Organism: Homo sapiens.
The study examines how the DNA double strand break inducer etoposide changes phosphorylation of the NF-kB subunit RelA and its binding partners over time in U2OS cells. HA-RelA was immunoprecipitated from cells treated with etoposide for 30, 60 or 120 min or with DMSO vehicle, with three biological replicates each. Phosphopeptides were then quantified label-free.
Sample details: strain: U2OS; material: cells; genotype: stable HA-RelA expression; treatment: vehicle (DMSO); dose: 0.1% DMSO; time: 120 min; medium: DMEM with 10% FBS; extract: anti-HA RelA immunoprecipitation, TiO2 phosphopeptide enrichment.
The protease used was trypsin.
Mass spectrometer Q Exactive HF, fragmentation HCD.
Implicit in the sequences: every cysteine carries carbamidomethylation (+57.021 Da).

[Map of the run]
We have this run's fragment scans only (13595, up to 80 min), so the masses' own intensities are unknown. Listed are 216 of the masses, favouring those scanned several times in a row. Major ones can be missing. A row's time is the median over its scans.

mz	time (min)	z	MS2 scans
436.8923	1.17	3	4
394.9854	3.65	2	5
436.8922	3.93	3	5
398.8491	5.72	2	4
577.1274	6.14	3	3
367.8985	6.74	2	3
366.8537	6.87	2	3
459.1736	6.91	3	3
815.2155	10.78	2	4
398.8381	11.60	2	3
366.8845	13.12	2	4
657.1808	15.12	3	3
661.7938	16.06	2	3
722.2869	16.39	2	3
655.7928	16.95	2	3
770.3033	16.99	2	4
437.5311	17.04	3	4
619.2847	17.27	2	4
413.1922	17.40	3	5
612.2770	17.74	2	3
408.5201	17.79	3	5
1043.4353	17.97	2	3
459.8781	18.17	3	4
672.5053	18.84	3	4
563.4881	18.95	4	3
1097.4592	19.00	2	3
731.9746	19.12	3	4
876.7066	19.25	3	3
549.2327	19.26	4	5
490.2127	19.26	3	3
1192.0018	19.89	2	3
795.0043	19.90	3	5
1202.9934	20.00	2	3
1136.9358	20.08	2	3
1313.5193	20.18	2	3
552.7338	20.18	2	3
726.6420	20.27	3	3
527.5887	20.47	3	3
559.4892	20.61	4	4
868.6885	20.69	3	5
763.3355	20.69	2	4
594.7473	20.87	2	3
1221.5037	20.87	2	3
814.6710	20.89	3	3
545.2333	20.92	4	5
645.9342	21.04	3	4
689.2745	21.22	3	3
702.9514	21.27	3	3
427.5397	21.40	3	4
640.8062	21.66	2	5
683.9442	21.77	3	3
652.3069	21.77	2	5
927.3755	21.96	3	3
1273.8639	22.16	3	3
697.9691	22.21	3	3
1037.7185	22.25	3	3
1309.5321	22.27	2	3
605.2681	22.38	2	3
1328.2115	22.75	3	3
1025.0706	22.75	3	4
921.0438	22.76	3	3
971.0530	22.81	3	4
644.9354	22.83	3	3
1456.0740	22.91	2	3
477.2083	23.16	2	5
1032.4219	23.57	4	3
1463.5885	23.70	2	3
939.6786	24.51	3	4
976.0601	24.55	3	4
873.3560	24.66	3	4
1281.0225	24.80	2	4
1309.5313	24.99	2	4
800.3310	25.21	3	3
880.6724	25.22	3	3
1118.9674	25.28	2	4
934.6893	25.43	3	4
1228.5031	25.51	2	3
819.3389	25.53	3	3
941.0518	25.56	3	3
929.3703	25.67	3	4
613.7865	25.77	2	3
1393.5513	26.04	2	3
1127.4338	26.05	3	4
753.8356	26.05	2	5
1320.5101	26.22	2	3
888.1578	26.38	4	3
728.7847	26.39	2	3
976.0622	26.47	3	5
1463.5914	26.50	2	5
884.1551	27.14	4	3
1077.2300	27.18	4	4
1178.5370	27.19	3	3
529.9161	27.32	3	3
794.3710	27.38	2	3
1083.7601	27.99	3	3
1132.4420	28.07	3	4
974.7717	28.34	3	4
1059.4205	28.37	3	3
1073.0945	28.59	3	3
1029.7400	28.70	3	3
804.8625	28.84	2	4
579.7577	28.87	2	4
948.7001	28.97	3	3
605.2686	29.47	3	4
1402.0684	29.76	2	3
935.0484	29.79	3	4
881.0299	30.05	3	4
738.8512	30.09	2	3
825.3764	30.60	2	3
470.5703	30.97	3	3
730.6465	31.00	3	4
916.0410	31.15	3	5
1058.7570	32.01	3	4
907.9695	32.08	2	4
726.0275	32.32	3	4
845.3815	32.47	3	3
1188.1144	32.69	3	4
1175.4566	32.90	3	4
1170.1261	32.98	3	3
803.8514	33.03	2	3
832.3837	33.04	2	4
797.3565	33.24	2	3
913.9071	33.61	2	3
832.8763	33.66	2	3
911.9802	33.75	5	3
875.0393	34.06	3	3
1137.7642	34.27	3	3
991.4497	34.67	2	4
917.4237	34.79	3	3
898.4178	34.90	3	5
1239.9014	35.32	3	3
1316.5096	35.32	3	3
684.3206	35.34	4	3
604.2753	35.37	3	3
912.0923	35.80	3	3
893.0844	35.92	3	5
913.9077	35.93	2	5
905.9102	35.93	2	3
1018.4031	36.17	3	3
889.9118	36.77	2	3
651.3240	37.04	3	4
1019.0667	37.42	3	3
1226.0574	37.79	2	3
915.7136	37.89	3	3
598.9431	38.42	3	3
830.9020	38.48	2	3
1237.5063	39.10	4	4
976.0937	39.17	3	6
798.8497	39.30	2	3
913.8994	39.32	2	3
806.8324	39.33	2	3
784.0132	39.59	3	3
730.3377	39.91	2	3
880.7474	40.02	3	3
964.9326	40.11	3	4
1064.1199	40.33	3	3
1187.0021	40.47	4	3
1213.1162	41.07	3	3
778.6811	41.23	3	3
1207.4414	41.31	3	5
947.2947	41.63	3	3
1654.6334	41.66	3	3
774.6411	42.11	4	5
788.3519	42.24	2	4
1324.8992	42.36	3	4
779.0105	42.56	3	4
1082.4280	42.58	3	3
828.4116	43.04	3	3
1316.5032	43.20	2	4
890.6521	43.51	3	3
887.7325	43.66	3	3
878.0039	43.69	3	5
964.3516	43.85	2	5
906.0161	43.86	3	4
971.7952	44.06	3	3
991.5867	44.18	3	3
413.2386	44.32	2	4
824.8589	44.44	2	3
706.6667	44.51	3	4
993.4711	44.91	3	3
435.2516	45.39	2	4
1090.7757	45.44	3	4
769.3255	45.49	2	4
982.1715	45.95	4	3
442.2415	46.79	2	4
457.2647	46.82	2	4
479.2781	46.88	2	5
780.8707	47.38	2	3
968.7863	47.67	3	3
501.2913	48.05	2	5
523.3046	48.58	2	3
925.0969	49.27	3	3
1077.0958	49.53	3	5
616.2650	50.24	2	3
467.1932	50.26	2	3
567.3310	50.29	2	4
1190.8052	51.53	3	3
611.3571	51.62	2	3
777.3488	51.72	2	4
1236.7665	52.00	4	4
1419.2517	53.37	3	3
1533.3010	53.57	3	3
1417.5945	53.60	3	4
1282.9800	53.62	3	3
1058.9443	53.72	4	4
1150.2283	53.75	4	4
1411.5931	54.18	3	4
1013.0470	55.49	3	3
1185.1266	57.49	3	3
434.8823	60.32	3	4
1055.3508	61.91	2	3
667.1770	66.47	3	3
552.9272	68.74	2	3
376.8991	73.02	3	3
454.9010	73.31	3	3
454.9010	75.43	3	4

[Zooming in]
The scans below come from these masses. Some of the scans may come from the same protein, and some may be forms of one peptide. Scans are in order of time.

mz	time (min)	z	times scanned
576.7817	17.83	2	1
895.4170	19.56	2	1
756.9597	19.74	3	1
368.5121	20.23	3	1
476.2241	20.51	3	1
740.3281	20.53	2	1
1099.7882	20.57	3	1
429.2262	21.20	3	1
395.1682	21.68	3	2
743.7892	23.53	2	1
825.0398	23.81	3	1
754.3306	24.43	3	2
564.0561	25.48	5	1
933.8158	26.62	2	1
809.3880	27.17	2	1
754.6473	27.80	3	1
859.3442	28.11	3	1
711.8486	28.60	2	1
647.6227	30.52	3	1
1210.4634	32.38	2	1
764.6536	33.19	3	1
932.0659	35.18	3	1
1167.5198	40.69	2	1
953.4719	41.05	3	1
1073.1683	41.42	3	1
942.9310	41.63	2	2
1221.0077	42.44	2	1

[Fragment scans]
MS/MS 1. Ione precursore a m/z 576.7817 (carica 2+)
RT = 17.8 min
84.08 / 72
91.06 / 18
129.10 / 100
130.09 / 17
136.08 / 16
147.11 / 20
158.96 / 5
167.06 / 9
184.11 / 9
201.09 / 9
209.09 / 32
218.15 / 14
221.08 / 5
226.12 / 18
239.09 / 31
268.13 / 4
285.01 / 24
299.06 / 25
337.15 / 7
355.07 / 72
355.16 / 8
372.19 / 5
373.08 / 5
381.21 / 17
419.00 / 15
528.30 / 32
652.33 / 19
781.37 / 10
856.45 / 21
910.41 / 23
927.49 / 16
Sequence: NKEEAAEYAK
Est. probability: 0.99
Peaks accounted for:
| m/z | ion |
|---|---|
| 147.11 | y1 |
| 218.15 | y2 |
| 381.21 | y3 |
| 652.33 | y6 |
| 781.37 | y7 |
| 910.41 | y8 |
| 372.19 | b3 |
| 129.10 | y1-H2O |
| 130.09 | y1-NH3 |
| 226.12 | b2-NH3 |
| 355.16 | b3-NH3 |
| 84.08 | imm. K-NH3 |
| 136.08 | imm. Y |

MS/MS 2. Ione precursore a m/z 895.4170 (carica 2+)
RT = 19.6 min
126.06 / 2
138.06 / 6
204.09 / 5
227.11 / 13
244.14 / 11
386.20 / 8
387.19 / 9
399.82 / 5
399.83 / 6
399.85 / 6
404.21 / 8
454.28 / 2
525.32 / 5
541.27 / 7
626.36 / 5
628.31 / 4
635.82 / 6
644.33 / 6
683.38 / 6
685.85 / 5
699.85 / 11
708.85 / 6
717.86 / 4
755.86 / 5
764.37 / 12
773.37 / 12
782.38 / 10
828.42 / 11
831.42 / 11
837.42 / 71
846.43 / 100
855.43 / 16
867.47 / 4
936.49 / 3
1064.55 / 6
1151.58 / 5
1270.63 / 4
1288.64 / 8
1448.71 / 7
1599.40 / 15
Sequence: SRPLATGPSS(ph)QSHQEK
Est. probability: 0.85
Next best: SRPLATGPS(ph)SQSHQEK, 0.10
Fragments explained for the leading candidate:
| m/z | ion |
|---|---|
| 404.21 | y3 |
| 541.27 | y4 |
| 628.31 | y5 |
| 244.14 | b2 |
| 454.28 | b4 |
| 525.32 | b5 |
| 626.36 | b6 |
| 683.38 | b7 |
| 867.47 | b9 |
| 386.20 | y3-H2O |
| 387.19 | y3-NH3 |
| 1448.71 | y14-H3PO4 |
| 227.11 | b2-NH3 |
| 936.49 | b10-H3PO4 |
| 1064.55 | b11-H3PO4 |
| 1151.58 | b12-H3PO4 |
| 1288.64 | b13-H3PO4 |
| 708.85 | b14-H3PO4++ |
| 773.37 | b15-H3PO4++ |
| 846.43 | precursor-H3PO4++ |

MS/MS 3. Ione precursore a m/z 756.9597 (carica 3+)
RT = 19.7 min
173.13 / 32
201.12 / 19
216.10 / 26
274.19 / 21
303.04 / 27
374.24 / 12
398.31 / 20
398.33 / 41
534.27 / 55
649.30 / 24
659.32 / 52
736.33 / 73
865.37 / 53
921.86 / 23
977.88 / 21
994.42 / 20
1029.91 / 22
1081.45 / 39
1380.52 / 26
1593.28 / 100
Sequence: LSQCSSKDS(ph)DSEESDCNIK
Est. probability: 0.40
Next best: LSQCS(ph)SKDSDSEESDCNIK, 0.30; LSQCSS(ph)KDSDSEESDCNIK, 0.25
Fragments explained for the leading candidate:
| m/z | ion |
|---|---|
| 374.24 | y3 |
| 534.27 | y4 |
| 649.30 | y5 |
| 736.33 | y6 |
| 865.37 | y7 |
| 994.42 | y8 |
| 1081.45 | y9 |
| 201.12 | b2 |
| 1380.52 | y12-H3PO4 |
| 921.86 | y16-H3PO4++ |
| 173.13 | a2 |
| 216.10 | SQ internal |

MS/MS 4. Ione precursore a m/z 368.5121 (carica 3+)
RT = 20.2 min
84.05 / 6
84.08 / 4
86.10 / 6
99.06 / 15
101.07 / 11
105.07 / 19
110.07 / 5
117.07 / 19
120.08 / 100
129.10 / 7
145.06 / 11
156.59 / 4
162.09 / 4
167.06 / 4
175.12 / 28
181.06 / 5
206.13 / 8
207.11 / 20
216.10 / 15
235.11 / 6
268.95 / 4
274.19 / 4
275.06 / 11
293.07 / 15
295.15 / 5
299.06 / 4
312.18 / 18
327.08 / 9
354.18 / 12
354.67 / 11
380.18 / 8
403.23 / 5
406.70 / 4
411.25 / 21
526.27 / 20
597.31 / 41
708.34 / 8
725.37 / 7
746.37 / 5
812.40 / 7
Sequence: GSFSQADVHR
Est. probability: 0.99
Peaks accounted for:
| m/z | ion |
|---|---|
| 175.12 | y1 |
| 312.18 | y2 |
| 156.59 | y2++ |
| 411.25 | y3 |
| 206.13 | y3++ |
| 526.27 | y4 |
| 597.31 | y5 |
| 725.37 | y6 |
| 812.40 | y7 |
| 406.70 | y7++ |
| 145.06 | b2 |
| 295.15 | y2-NH3 |
| 708.34 | y6-NH3 |
| 354.18 | y6-H2O++ |
| 354.67 | y6-NH3++ |
| 117.07 | a2 |
| 207.11 | SF-CO internal |
| 216.10 | SQ internal |
| 235.11 | SF internal |
| 84.05 | imm. Q-NH3 |
| 101.07 | imm. Q |
| 110.07 | imm. H |
| 120.08 | imm. F |

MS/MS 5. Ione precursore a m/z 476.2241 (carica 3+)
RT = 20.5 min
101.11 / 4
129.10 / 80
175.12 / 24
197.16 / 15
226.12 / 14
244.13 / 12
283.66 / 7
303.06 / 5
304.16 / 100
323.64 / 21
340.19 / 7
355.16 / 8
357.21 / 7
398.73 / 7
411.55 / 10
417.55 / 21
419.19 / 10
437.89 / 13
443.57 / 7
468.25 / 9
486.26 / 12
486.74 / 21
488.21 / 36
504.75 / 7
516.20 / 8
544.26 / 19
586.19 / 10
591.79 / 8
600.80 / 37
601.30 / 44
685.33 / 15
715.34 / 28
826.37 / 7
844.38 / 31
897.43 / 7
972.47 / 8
Sequence: KLDKENLS(ph)DER
Est. probability: 0.99
Peaks accounted for:
| m/z | ion |
|---|---|
| 175.12 | y1 |
| 304.16 | y2 |
| 419.19 | y3 |
| 586.19 | y4 |
| 357.21 | b3 |
| 488.21 | y4-H3PO4 |
| 601.30 | y5-H3PO4 |
| 715.34 | y6-H3PO4 |
| 844.38 | y7-H3PO4 |
| 972.47 | y8-H3PO4 |
| 486.74 | y8-H3PO4++ |
| 544.26 | y9-H3PO4++ |
| 600.80 | y10-H3PO4++ |
| 340.19 | b3-NH3 |
| 101.11 | a1 |
| 443.57 | precursor-H3PO4+++ |
| 244.13 | DK internal |
| 486.26 | LDKE internal |

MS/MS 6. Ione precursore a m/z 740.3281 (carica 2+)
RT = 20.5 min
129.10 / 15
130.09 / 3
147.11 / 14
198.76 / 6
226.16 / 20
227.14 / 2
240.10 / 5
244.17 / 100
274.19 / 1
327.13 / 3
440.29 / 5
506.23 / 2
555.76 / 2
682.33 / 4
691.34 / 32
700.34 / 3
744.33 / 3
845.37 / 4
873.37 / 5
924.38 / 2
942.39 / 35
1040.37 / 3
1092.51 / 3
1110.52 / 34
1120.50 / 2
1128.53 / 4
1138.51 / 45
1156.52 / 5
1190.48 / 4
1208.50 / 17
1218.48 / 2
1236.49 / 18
Sequence: (pyro)-QQSSSSRES(ph)PVPK
Est. probability: 0.99
Peaks accounted for:
| m/z | ion |
|---|---|
| 147.11 | y1 |
| 244.17 | y2 |
| 440.29 | y4 |
| 240.10 | b2 |
| 327.13 | b3 |
| 744.33 | b7 |
| 873.37 | b8 |
| 1040.37 | b9 |
| 1236.49 | b11 |
| 129.10 | y1-H2O |
| 130.09 | y1-NH3 |
| 226.16 | y2-H2O |
| 227.14 | y2-NH3 |
| 942.39 | b9-H3PO4 |
| 1138.51 | b11-H3PO4 |
| 1218.48 | b11-H2O |
| 845.37 | a8 |
| 1208.50 | a11 |
| 691.34 | precursor-H3PO4++ |

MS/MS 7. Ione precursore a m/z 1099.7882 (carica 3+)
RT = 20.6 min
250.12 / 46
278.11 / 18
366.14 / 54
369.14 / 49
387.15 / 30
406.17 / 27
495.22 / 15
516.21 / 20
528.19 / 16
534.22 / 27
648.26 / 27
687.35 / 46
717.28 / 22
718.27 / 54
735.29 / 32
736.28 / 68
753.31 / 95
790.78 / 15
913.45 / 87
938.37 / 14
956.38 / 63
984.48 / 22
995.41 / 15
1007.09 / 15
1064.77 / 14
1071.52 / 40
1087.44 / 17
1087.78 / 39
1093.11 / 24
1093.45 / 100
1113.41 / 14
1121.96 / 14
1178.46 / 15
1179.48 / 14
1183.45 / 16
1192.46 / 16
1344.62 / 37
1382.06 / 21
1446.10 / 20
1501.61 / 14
Sequence: no confident match

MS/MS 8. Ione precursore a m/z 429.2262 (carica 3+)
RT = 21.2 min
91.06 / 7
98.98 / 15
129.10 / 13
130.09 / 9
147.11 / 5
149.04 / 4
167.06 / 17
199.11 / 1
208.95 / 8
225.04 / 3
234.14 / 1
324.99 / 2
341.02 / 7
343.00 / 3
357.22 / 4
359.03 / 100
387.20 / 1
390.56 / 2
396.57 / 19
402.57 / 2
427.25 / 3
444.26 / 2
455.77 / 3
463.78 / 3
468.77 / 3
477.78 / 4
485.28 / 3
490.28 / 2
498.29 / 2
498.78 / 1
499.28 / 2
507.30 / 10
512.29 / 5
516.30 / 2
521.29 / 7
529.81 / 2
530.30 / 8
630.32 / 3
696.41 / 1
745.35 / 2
Sequence: RLSSLRAS(ph)TSK
Est. probability: 0.95
Peaks accounted for:
| m/z | ion |
|---|---|
| 147.11 | y1 |
| 234.14 | y2 |
| 357.22 | b3 |
| 444.26 | b4 |
| 129.10 | y1-H2O |
| 130.09 | y1-NH3 |
| 516.30 | y10-H3PO4++ |
| 696.41 | b6-NH3 |
| 427.25 | b8-H3PO4++ |
| 477.78 | b9-H3PO4++ |
| 521.29 | b10-H3PO4++ |
| 396.57 | precursor-H3PO4+++ |

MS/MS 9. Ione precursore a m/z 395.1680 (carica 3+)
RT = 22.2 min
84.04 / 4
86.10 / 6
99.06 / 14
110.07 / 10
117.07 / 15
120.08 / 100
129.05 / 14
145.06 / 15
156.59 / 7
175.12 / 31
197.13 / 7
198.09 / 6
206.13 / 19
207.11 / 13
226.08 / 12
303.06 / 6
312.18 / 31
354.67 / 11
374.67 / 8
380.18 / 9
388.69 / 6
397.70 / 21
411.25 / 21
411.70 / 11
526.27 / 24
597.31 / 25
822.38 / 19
Relative to scan 4, the neutral mass is about 79.97 Da heavier. The peaks in common include scan 4's b2, y1, y2, y2++, y3, y3++, y4 and y5.
Sequence: GSFS(ph)QADVHR
Est. probability: 0.98
Peaks accounted for:
| m/z | ion |
|---|---|
| 175.12 | y1 |
| 312.18 | y2 |
| 156.59 | y2++ |
| 411.25 | y3 |
| 206.13 | y3++ |
| 526.27 | y4 |
| 597.31 | y5 |
| 145.06 | b2 |
| 354.67 | y6-NH3++ |
| 397.70 | y7-H3PO4++ |
| 117.07 | a2 |
| 84.04 | imm. Q-NH3 |
| 110.07 | imm. H |
| 120.08 | imm. F |

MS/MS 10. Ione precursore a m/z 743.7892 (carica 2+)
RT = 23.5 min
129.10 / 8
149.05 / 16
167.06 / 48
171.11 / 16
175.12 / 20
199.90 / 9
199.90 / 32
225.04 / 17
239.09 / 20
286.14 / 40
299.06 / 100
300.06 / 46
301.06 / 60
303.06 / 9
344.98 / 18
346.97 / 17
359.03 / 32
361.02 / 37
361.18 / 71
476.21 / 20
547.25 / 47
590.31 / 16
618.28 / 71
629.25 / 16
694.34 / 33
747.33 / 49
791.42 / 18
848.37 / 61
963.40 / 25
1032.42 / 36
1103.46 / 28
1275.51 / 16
Sequence: LGDAS(ph)DTEAADGER
Est. probability: 0.99
Peaks accounted for:
| m/z | ion |
|---|---|
| 175.12 | y1 |
| 361.18 | y3 |
| 476.21 | y4 |
| 547.25 | y5 |
| 618.28 | y6 |
| 747.33 | y7 |
| 848.37 | y8 |
| 963.40 | y9 |
| 171.11 | b2 |
| 286.14 | b3 |
| 1032.42 | y10-H3PO4 |
| 1103.46 | y11-H3PO4 |
| 1275.51 | y13-H3PO4 |

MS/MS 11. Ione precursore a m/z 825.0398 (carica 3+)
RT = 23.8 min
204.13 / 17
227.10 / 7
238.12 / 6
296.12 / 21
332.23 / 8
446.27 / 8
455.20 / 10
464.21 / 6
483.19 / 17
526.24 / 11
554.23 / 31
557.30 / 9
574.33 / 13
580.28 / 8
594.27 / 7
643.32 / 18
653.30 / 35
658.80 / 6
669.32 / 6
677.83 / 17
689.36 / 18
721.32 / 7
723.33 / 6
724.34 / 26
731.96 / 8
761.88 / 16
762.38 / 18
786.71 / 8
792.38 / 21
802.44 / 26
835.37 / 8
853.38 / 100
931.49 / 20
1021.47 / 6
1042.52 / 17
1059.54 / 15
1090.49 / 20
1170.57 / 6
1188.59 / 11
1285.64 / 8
Sequence: SGGSGHAVAEPAS(ph)PEQELDQNKGK
Est. probability: 0.99
Peaks accounted for:
| m/z | ion |
|---|---|
| 204.13 | y2 |
| 332.23 | y3 |
| 446.27 | y4 |
| 574.33 | y5 |
| 689.36 | y6 |
| 802.44 | y7 |
| 931.49 | y8 |
| 1059.54 | y9 |
| 1188.59 | y10 |
| 1285.64 | y11 |
| 643.32 | y11++ |
| 483.19 | b6 |
| 554.23 | b7 |
| 653.30 | b8 |
| 724.34 | b9 |
| 853.38 | b10 |
| 1021.47 | b12 |
| 557.30 | y5-NH3 |
| 1042.52 | y9-NH3 |
| 1170.57 | y10-H2O |
| 677.83 | y12-H3PO4++ |
| 761.88 | y14-H3PO4++ |
| 835.37 | b10-H2O |
| 1090.49 | b13-H3PO4 |
| 594.27 | b14-H3PO4++ |
| 658.80 | b15-H3PO4++ |
| 455.20 | a6 |
| 526.24 | a7 |
| 792.38 | precursor-H3PO4+++ |
| 227.10 | EP internal |
| 762.38 | y14-H3PO4++ iso1 |

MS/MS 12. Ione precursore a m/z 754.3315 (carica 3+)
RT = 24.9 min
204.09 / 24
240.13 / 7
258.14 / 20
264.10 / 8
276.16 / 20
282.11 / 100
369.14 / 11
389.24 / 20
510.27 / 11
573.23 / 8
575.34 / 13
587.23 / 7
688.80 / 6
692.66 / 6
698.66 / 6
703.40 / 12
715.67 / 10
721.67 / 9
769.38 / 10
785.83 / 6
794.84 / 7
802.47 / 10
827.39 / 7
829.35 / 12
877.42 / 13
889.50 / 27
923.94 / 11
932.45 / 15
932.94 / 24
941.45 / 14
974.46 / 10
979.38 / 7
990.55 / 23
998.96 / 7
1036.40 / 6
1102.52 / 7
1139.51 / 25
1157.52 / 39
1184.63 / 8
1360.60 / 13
Sequence: S(ph)PDQSEHTDGHTSVQSVIEK
Est. probability: 0.99
Peaks accounted for:
| m/z | ion |
|---|---|
| 276.16 | y2 |
| 389.24 | y3 |
| 575.34 | y5 |
| 703.40 | y6 |
| 802.47 | y7 |
| 889.50 | y8 |
| 990.55 | y9 |
| 1184.63 | y11 |
| 769.38 | y14++ |
| 877.42 | y16++ |
| 941.45 | y17++ |
| 998.96 | y18++ |
| 698.66 | y19+++ |
| 258.14 | y2-H2O |
| 932.45 | y17-H2O++ |
| 932.94 | y17-NH3++ |
| 282.11 | b3-H3PO4 |
| 979.38 | b9-H3PO4 |
| 1036.40 | b10-H3PO4 |
| 587.23 | b11-H3PO4++ |
| 794.84 | b15-H3PO4++ |
| 721.67 | precursor-H3PO4+++ |

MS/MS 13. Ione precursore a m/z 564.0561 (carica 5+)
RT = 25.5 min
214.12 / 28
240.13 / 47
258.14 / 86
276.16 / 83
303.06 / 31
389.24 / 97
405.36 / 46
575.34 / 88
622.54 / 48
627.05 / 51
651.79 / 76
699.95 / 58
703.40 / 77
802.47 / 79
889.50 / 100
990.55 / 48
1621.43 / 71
Compared with scan 12, the neutral mass is about 555.27 Da heavier. The peaks in common include scan 12's y2, y3, y5, y6, y7, y8 and y9.
Sequence: NVGERS(ph)PDQSEHTDGHTSVQSVIEK
Est. probability: 0.75
Next best: NVGERSPDQS(ph)EHTDGHTSVQSVIEK, 0.10
Fragments explained for the leading candidate:
| m/z | ion |
|---|---|
| 276.16 | y2 |
| 389.24 | y3 |
| 575.34 | y5 |
| 703.40 | y6 |
| 802.47 | y7 |
| 889.50 | y8 |
| 990.55 | y9 |
| 214.12 | b2 |
| 258.14 | y2-H2O |

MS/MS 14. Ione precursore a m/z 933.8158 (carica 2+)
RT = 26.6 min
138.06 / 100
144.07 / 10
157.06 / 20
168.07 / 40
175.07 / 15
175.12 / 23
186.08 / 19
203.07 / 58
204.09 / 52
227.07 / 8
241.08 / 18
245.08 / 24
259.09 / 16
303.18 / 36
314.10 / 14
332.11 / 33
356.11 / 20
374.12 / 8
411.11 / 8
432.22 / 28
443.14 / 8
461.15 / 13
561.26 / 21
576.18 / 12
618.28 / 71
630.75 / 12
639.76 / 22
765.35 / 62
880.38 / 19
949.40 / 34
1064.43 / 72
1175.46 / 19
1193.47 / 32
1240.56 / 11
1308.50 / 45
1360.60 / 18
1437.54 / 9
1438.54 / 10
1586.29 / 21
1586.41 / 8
Sequence: SDEEDEDS(ph)DFGEEQR
Est. probability: 0.99
Peaks accounted for:
| m/z | ion |
|---|---|
| 175.12 | y1 |
| 303.18 | y2 |
| 432.22 | y3 |
| 561.26 | y4 |
| 618.28 | y5 |
| 765.35 | y6 |
| 880.38 | y7 |
| 203.07 | b2 |
| 332.11 | b3 |
| 461.15 | b4 |
| 576.18 | b5 |
| 949.40 | y8-H3PO4 |
| 1064.43 | y9-H3PO4 |
| 1193.47 | y10-H3PO4 |
| 1308.50 | y11-H3PO4 |
| 1437.54 | y12-H3PO4 |
| 314.10 | b3-H2O |
| 443.14 | b4-H2O |
| 175.07 | a2 |
| 227.07 | DE-H2O internal |
| 241.08 | EE-H2O internal |
| 245.08 | DE internal |
| 259.09 | EE internal |
| 356.11 | DEE-H2O internal |
| 374.12 | DEE internal |
| 1438.54 | y12-H3PO4 iso1 |

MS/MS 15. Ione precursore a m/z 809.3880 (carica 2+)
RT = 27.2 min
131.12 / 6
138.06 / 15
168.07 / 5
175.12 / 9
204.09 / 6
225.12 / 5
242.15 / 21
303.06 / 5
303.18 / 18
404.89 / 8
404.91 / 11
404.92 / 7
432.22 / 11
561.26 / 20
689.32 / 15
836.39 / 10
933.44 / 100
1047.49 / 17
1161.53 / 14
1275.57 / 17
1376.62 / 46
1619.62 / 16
Sequence: IQTNNNPFQEEQR
Est. probability: 0.99
Peaks accounted for:
| m/z | ion |
|---|---|
| 175.12 | y1 |
| 303.18 | y2 |
| 432.22 | y3 |
| 561.26 | y4 |
| 689.32 | y5 |
| 836.39 | y6 |
| 933.44 | y7 |
| 1047.49 | y8 |
| 1161.53 | y9 |
| 1275.57 | y10 |
| 1376.62 | y11 |
| 242.15 | b2 |
| 225.12 | b2-NH3 |

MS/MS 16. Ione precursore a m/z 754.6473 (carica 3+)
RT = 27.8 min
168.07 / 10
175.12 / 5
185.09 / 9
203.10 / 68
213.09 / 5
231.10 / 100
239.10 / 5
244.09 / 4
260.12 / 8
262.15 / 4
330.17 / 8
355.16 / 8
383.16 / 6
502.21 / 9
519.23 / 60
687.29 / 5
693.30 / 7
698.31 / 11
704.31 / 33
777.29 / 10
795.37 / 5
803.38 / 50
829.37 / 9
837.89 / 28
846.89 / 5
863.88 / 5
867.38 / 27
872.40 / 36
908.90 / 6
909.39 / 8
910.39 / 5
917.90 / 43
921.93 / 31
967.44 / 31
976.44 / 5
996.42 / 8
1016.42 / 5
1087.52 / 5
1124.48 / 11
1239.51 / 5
Sequence: TEVCS(ph)PLRDQEYGQPCSR
Est. probability: 0.99
Peaks accounted for:
| m/z | ion |
|---|---|
| 175.12 | y1 |
| 262.15 | y2 |
| 519.23 | y4 |
| 260.12 | y4++ |
| 704.31 | y6 |
| 867.38 | y7 |
| 996.42 | y8 |
| 1124.48 | y9 |
| 1239.51 | y10 |
| 698.31 | y11++ |
| 803.38 | y13++ |
| 1016.42 | y16++ |
| 231.10 | b2 |
| 330.17 | b3 |
| 502.21 | y4-NH3 |
| 687.29 | y6-NH3 |
| 837.89 | y14-H3PO4++ |
| 917.90 | y15-H3PO4++ |
| 967.44 | y16-H3PO4++ |
| 213.09 | b2-H2O |
| 203.10 | a2 |
| 244.09 | DQ internal |

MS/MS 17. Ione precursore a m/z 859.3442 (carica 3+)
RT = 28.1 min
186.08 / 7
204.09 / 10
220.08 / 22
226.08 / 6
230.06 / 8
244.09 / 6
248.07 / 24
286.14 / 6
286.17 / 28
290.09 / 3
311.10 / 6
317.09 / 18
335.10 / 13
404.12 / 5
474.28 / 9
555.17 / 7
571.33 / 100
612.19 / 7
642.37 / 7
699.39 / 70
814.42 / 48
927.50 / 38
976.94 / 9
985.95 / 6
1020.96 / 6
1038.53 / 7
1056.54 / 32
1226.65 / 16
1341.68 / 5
Sequence: CSSSSGGGS(ph)SGDEDGLELDGAPGGGKR
Est. probability: 0.30
Next best: CSSSSGGGSS(ph)GDEDGLELDGAPGGGKR, 0.30; CSSSS(ph)GGGSSGDEDGLELDGAPGGGKR, 0.10; CSSS(ph)SGGGSSGDEDGLELDGAPGGGKR, 0.10
Fragments explained for the leading candidate:
| m/z | ion |
|---|---|
| 474.28 | y5 |
| 571.33 | y6 |
| 286.17 | y6++ |
| 642.37 | y7 |
| 699.39 | y8 |
| 814.42 | y9 |
| 927.50 | y10 |
| 1056.54 | y11 |
| 1226.65 | y13 |
| 1341.68 | y14 |
| 248.07 | b2 |
| 335.10 | b3 |
| 1038.53 | y11-H2O |
| 230.06 | b2-H2O |
| 317.09 | b3-H2O |
| 404.12 | b4-H2O |
| 220.08 | a2 |
| 244.09 | DGA internal |
| 286.14 | DGL internal |

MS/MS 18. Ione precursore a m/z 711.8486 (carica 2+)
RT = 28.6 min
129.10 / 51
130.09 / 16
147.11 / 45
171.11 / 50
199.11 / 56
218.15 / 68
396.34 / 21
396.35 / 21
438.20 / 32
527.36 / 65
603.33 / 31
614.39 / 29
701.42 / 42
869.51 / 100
Sequence: TPTSS(ph)PASSPLVAK
Est. probability: 0.75
Next best: TPTS(ph)SPASSPLVAK, 0.15; TPT(ph)SSPASSPLVAK, 0.10
Fragments explained for the leading candidate:
| m/z | ion |
|---|---|
| 147.11 | y1 |
| 218.15 | y2 |
| 527.36 | y5 |
| 614.39 | y6 |
| 701.42 | y7 |
| 869.51 | y9 |
| 199.11 | b2 |
| 129.10 | y1-H2O |
| 130.09 | y1-NH3 |
| 171.11 | a2 |

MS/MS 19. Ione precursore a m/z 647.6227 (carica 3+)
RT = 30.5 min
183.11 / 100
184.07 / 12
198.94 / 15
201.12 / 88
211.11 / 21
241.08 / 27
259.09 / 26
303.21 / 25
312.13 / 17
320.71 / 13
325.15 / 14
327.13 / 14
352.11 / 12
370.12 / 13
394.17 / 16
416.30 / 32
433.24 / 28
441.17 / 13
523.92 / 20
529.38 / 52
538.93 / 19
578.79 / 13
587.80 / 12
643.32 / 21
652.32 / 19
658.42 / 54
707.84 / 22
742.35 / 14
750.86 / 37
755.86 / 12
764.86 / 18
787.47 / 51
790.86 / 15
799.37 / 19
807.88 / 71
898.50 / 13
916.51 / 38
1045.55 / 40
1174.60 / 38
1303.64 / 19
Sequence: EVNS(ph)QEEEEEELLRK
Est. probability: 0.99
Peaks accounted for:
| m/z | ion |
|---|---|
| 303.21 | y2 |
| 416.30 | y3 |
| 529.38 | y4 |
| 658.42 | y5 |
| 787.47 | y6 |
| 916.51 | y7 |
| 1045.55 | y8 |
| 1174.60 | y9 |
| 587.80 | y9++ |
| 1303.64 | y10 |
| 652.32 | y10++ |
| 320.71 | y5-H2O++ |
| 898.50 | y7-H2O |
| 578.79 | y9-H2O++ |
| 643.32 | y10-H2O++ |
| 707.84 | y11-NH3++ |
| 750.86 | y12-H3PO4++ |
| 807.88 | y13-H3PO4++ |
| 211.11 | b2-H2O |
| 325.15 | b3-H2O |
| 201.12 | a2 |
| 241.08 | EE-H2O internal |
| 259.09 | EE internal |

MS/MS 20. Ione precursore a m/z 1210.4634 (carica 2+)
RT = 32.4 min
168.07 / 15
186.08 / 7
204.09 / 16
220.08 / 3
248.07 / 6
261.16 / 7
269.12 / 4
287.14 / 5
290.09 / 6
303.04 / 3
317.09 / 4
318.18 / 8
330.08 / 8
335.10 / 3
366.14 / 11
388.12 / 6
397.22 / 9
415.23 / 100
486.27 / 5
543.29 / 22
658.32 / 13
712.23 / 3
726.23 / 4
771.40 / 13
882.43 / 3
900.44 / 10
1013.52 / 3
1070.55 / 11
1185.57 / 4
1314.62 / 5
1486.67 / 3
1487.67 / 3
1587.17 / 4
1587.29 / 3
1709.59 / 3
Sequence: CSSS(ph)SGGGSSGDEDGLELDGAPGGGK
Est. probability: 0.30
Next best: CSSSS(ph)GGGSSGDEDGLELDGAPGGGK, 0.25; CSSSSGGGS(ph)SGDEDGLELDGAPGGGK, 0.20; CSSSSGGGSS(ph)GDEDGLELDGAPGGGK, 0.20
Fragments explained for the leading candidate:
| m/z | ion |
|---|---|
| 261.16 | y3 |
| 318.18 | y4 |
| 415.23 | y5 |
| 486.27 | y6 |
| 543.29 | y7 |
| 658.32 | y8 |
| 771.40 | y9 |
| 900.44 | y10 |
| 1013.52 | y11 |
| 1070.55 | y12 |
| 1185.57 | y13 |
| 1314.62 | y14 |
| 1486.67 | y16 |
| 248.07 | b2 |
| 335.10 | b3 |
| 882.43 | y10-H2O |
| 317.09 | b3-H2O |
| 220.08 | a2 |
| 269.12 | PGGG internal |
| 1487.67 | y16 iso1 |

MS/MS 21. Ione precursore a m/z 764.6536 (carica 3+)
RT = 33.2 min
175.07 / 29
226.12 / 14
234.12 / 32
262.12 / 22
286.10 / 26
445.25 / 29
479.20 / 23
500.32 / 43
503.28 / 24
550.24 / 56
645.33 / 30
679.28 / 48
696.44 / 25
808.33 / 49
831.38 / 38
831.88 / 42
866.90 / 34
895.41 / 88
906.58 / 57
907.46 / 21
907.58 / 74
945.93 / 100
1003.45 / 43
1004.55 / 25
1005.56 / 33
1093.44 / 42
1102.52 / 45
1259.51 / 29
Sequence: SSETGAFRVPS(ph)PGMEEAGCSR
Est. probability: 0.99
Peaks accounted for:
| m/z | ion |
|---|---|
| 479.20 | y4 |
| 550.24 | y5 |
| 679.28 | y6 |
| 808.33 | y7 |
| 1093.44 | y10 |
| 175.07 | b2 |
| 1259.51 | y12-H3PO4 |
| 831.38 | y15-H3PO4++ |
| 866.90 | y16-H3PO4++ |
| 895.41 | y17-H3PO4++ |
| 945.93 | y18-H3PO4++ |
| 286.10 | b3-H2O |
| 831.88 | y15-H3PO4++ iso1 |

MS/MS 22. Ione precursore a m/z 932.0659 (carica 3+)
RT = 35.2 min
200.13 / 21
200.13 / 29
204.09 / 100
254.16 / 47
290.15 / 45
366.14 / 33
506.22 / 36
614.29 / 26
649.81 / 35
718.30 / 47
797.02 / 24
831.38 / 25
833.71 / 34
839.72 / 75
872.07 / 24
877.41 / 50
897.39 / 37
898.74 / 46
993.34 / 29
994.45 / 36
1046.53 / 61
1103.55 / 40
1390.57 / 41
Sequence: RPSDRELS(ph)EPM(ox)EFQYLPDTDDR with an M+2 precursor
Est. probability: 0.50
Next best: RPS(ph)DRELSEPM(ox)EFQYLPDTDDR with an M+2 precursor, 0.30; RPS(ph)DRELSEPM(ox)EFQ(deam)YLPDTDDR with an M+1 precursor, 0.05
Fragments explained for the leading candidate:
| m/z | ion |
|---|---|
| 290.15 | y2 |
| 506.22 | y4 |
| 718.30 | y6 |
| 831.38 | y7 |
| 994.45 | y8 |
| 254.16 | b2 |
| 898.74 | precursor-H3PO4+++ |

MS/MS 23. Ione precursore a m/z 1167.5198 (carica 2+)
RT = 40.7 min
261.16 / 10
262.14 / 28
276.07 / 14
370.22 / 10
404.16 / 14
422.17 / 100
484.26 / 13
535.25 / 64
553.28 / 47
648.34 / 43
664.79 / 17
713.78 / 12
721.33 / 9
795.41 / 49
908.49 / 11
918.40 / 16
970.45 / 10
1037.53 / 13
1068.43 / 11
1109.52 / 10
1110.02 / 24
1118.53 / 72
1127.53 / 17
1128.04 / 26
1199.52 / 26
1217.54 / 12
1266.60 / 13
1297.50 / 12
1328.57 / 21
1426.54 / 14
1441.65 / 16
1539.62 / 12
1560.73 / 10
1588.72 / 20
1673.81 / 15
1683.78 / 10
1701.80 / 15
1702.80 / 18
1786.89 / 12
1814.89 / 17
Sequence: VNRNS(ph)GSCLGGDEIFLLCDK
Est. probability: 0.98
Peaks accounted for:
| m/z | ion |
|---|---|
| 262.14 | y2 |
| 422.17 | y3 |
| 535.25 | y4 |
| 648.34 | y5 |
| 795.41 | y6 |
| 908.49 | y7 |
| 1037.53 | y8 |
| 1266.60 | y11 |
| 1683.78 | y15 |
| 370.22 | b3 |
| 484.26 | b4 |
| 1068.43 | b9 |
| 1297.50 | b12 |
| 1426.54 | b13 |
| 713.78 | b13++ |
| 1539.62 | b14 |
| 404.16 | y3-H2O |
| 553.28 | b5-H3PO4 |
| 970.45 | b9-H3PO4 |
| 1199.52 | b12-H3PO4 |
| 1328.57 | b13-H3PO4 |
| 664.79 | b13-H3PO4++ |
| 1441.65 | b14-H3PO4 |
| 721.33 | b14-H3PO4++ |
| 1588.72 | b15-H3PO4 |
| 1701.80 | b16-H3PO4 |
| 1814.89 | b17-H3PO4 |
| 1118.53 | precursor-H3PO4++ |
| 261.16 | IF internal |
| 276.07 | CD internal |
| 1702.80 | b16-H3PO4 iso1 |

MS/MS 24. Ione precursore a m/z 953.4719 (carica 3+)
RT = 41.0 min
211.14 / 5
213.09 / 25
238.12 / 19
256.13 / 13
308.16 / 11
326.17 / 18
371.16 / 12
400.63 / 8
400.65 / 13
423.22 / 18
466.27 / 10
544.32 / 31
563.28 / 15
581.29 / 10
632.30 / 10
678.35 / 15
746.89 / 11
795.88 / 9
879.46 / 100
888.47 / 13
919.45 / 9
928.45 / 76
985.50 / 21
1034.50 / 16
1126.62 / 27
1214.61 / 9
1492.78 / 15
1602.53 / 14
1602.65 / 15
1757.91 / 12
Sequence: DPLPSAPLPDPPAPAES(ph)PKELDLGAQR
Est. probability: 0.90
Peaks accounted for:
| m/z | ion |
|---|---|
| 544.32 | y5 |
| 1126.62 | y10 |
| 795.88 | y14++ |
| 928.45 | y17++ |
| 1034.50 | y19++ |
| 213.09 | b2 |
| 326.17 | b3 |
| 423.22 | b4 |
| 581.29 | b6 |
| 678.35 | b7 |
| 1492.78 | y14-H3PO4 |
| 746.89 | y14-H3PO4++ |
| 1757.91 | y17-H3PO4 |
| 879.46 | y17-H3PO4++ |
| 919.45 | y17-H2O++ |
| 308.16 | b3-H2O |
| 563.28 | b6-H2O |
| 985.50 | b10-H2O |
| 211.14 | PL internal |
| 238.12 | PSA-H2O internal |
| 256.13 | PSA internal |
| 466.27 | PLPSA internal |

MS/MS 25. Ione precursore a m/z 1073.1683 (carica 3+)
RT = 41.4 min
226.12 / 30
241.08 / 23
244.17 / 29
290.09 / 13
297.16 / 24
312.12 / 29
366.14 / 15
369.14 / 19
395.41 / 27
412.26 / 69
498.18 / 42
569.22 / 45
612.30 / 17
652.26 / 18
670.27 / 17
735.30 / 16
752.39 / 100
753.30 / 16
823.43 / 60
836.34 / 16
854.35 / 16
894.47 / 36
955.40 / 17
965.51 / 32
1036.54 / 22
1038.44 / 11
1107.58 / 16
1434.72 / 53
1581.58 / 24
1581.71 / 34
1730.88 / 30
Sequence: (ac)-S(ph)EAGEATTTTTTTLPQAPTEAAAAAPQDPAPK
Est. probability: 0.99
Peaks accounted for:
| m/z | ion |
|---|---|
| 244.17 | y2 |
| 412.26 | y4 |
| 752.39 | y7 |
| 823.43 | y8 |
| 894.47 | y9 |
| 965.51 | y10 |
| 1036.54 | y11 |
| 1107.58 | y12 |
| 1434.72 | y15 |
| 1730.88 | y18 |
| 241.08 | b2-H3PO4 |
| 312.12 | b3-H3PO4 |
| 369.14 | b4-H3PO4 |
| 498.18 | b5-H3PO4 |
| 569.22 | b6-H3PO4 |
| 670.27 | b7-H3PO4 |
| 226.12 | PQ internal |
| 297.16 | PQA internal |

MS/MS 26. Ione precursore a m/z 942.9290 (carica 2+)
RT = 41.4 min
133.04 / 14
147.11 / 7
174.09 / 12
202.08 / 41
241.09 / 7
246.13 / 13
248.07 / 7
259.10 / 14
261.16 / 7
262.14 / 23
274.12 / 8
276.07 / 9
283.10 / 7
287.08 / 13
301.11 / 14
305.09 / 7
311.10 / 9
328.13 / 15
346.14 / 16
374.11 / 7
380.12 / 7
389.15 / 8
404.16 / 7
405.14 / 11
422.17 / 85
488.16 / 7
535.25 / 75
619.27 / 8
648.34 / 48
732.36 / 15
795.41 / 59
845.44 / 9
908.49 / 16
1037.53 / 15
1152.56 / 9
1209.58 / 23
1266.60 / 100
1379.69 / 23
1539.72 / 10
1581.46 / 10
Against scan 23, the neutral mass is about 449.18 Da lighter. Shared peaks include that scan's y2, y3, y4, y5, y6, y7, y8 and y11.
Sequence: NSGSCLGGDEIFLLCDK
Est. probability: 0.99
Peaks accounted for:
| m/z | ion |
|---|---|
| 147.11 | y1 |
| 262.14 | y2 |
| 422.17 | y3 |
| 535.25 | y4 |
| 648.34 | y5 |
| 795.41 | y6 |
| 908.49 | y7 |
| 1037.53 | y8 |
| 1152.56 | y9 |
| 1209.58 | y10 |
| 1266.60 | y11 |
| 1379.69 | y12 |
| 1539.72 | y13 |
| 202.08 | b2 |
| 259.10 | b3 |
| 346.14 | b4 |
| 404.16 | y3-H2O |
| 405.14 | y3-NH3 |
| 241.09 | b3-H2O |
| 328.13 | b4-H2O |
| 488.16 | b5-H2O |
| 174.09 | a2 |
| 246.13 | CL-CO internal |
| 248.07 | SC internal |
| 261.16 | IF internal |
| 274.12 | CL internal |
| 276.07 | CD internal |
| 287.08 | GSC-H2O internal |
| 305.09 | GSC internal |
| 389.15 | LCD internal |
| 133.04 | imm. C(cam) |

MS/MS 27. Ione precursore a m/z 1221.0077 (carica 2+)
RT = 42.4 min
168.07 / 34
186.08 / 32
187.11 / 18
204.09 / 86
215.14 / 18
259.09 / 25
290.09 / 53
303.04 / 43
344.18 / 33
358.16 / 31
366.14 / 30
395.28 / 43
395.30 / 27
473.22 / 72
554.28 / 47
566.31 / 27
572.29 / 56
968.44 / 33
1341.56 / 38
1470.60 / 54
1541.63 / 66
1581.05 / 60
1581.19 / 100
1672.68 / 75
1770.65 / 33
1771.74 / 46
Sequence: TLEEVVMAEEEDEGTDRPGS(ph)PA
Est. probability: 0.98
Peaks accounted for:
| m/z | ion |
|---|---|
| 187.11 | y2 |
| 1770.65 | y16 |
| 215.14 | b2 |
| 344.18 | b3 |
| 473.22 | b4 |
| 572.29 | b5 |
| 566.31 | y6-H3PO4 |
| 968.44 | y10-H3PO4 |
| 1341.56 | y13-H3PO4 |
| 1470.60 | y14-H3PO4 |
| 1541.63 | y15-H3PO4 |
| 1672.68 | y16-H3PO4 |
| 1771.74 | y17-H3PO4 |
| 554.28 | b5-H2O |
| 259.09 | EE internal |
| 358.16 | EEV internal |

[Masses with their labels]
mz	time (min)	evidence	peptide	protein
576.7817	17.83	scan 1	NKEEAAEYAK	RPS6
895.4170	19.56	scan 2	SRPLATGPSS(ph)QSHQEK (site uncertain)	UIMC1
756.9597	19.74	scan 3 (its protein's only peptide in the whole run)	LSQCSSKDS(ph)DSEESDCNIK (site uncertain)	EXO1 (rests on one peptide)
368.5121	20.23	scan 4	GSFSQADVHR	RELA
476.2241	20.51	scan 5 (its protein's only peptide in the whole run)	KLDKENLS(ph)DER	UPF3B (rests on one peptide)
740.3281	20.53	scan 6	(pyro)-QQSSSSRES(ph)PVPK	RASAL2
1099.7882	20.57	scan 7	unassigned	-
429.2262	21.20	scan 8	RLSSLRAS(ph)TSK	RPS6
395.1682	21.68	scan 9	GSFS(ph)QADVHR	RELA
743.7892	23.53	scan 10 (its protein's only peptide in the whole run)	LGDAS(ph)DTEAADGER	CEP170B (rests on one peptide)
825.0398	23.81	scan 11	SGGSGHAVAEPAS(ph)PEQELDQNKGK	MKI67
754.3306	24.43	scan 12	S(ph)PDQSEHTDGHTSVQSVIEK	TNIP2
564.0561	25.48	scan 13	NVGERS(ph)PDQSEHTDGHTSVQSVIEK (site uncertain)	TNIP2
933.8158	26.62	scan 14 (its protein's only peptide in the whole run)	SDEEDEDS(ph)DFGEEQR	GPAM (rests on one peptide)
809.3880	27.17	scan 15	IQTNNNPFQEEQR	a variant or close relative of RELA
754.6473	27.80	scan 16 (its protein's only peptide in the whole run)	TEVCS(ph)PLRDQEYGQPCSR	PRDM11 (rests on one peptide)
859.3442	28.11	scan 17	CSSSSGGGS(ph)SGDEDGLELDGAPGGGKR (site uncertain)	RCC2
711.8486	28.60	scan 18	TPTSS(ph)PASSPLVAK (site uncertain)	RRP1B
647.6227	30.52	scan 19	EVNS(ph)QEEEEEELLRK	UIMC1
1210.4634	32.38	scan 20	CSSS(ph)SGGGSSGDEDGLELDGAPGGGK (site uncertain)	RCC2
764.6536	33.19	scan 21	SSETGAFRVPS(ph)PGMEEAGCSR	UIMC1
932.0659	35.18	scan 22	RPSDRELS(ph)EPM(ox)EFQYLPDTDDR with an M+2 precursor (modification uncertain)	RELA
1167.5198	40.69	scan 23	VNRNS(ph)GSCLGGDEIFLLCDK	RELA
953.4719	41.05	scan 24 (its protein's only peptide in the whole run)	DPLPSAPLPDPPAPAES(ph)PKELDLGAQR	CENPVL3 (rests on one peptide)
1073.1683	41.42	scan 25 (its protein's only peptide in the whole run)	(ac)-S(ph)EAGEATTTTTTTLPQAPTEAAAAAPQDPAPK	YBX3 (rests on one peptide)
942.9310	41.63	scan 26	NSGSCLGGDEIFLLCDK	RELA
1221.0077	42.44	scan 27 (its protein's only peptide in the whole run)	TLEEVVMAEEEDEGTDRPGS(ph)PA	SAC3D1 (rests on one peptide)

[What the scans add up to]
- Scans 1 and 8: 2 peptides of Small ribosomal subunit protein eS6 (RPS6, P62753). These scans cover residues 202-211 and 233-243 of its 249 residues.
- Scans 2, 19 and 21: 3 peptides of BRCA1-A complex subunit RAP80 (UIMC1, Q96RL1). These scans cover residues 98-112, 131-146 and 643-663 of its 719 residues.
- Scans 4, 9, 15, 22, 23 and 26: 5 peptides of Transcription factor p65 (RELA, Q04206) or of its close relatives.
- Scans 12 and 13: 2 peptides of TNFAIP3-interacting protein 2 (TNIP2, Q8NFZ5). These scans cover residues 181-205 of its 429 residues.
- Scans 17 and 20: 2 peptides of Protein RCC2 (RCC2, Q9P258). These scans cover residues 42-68 of its 522 residues.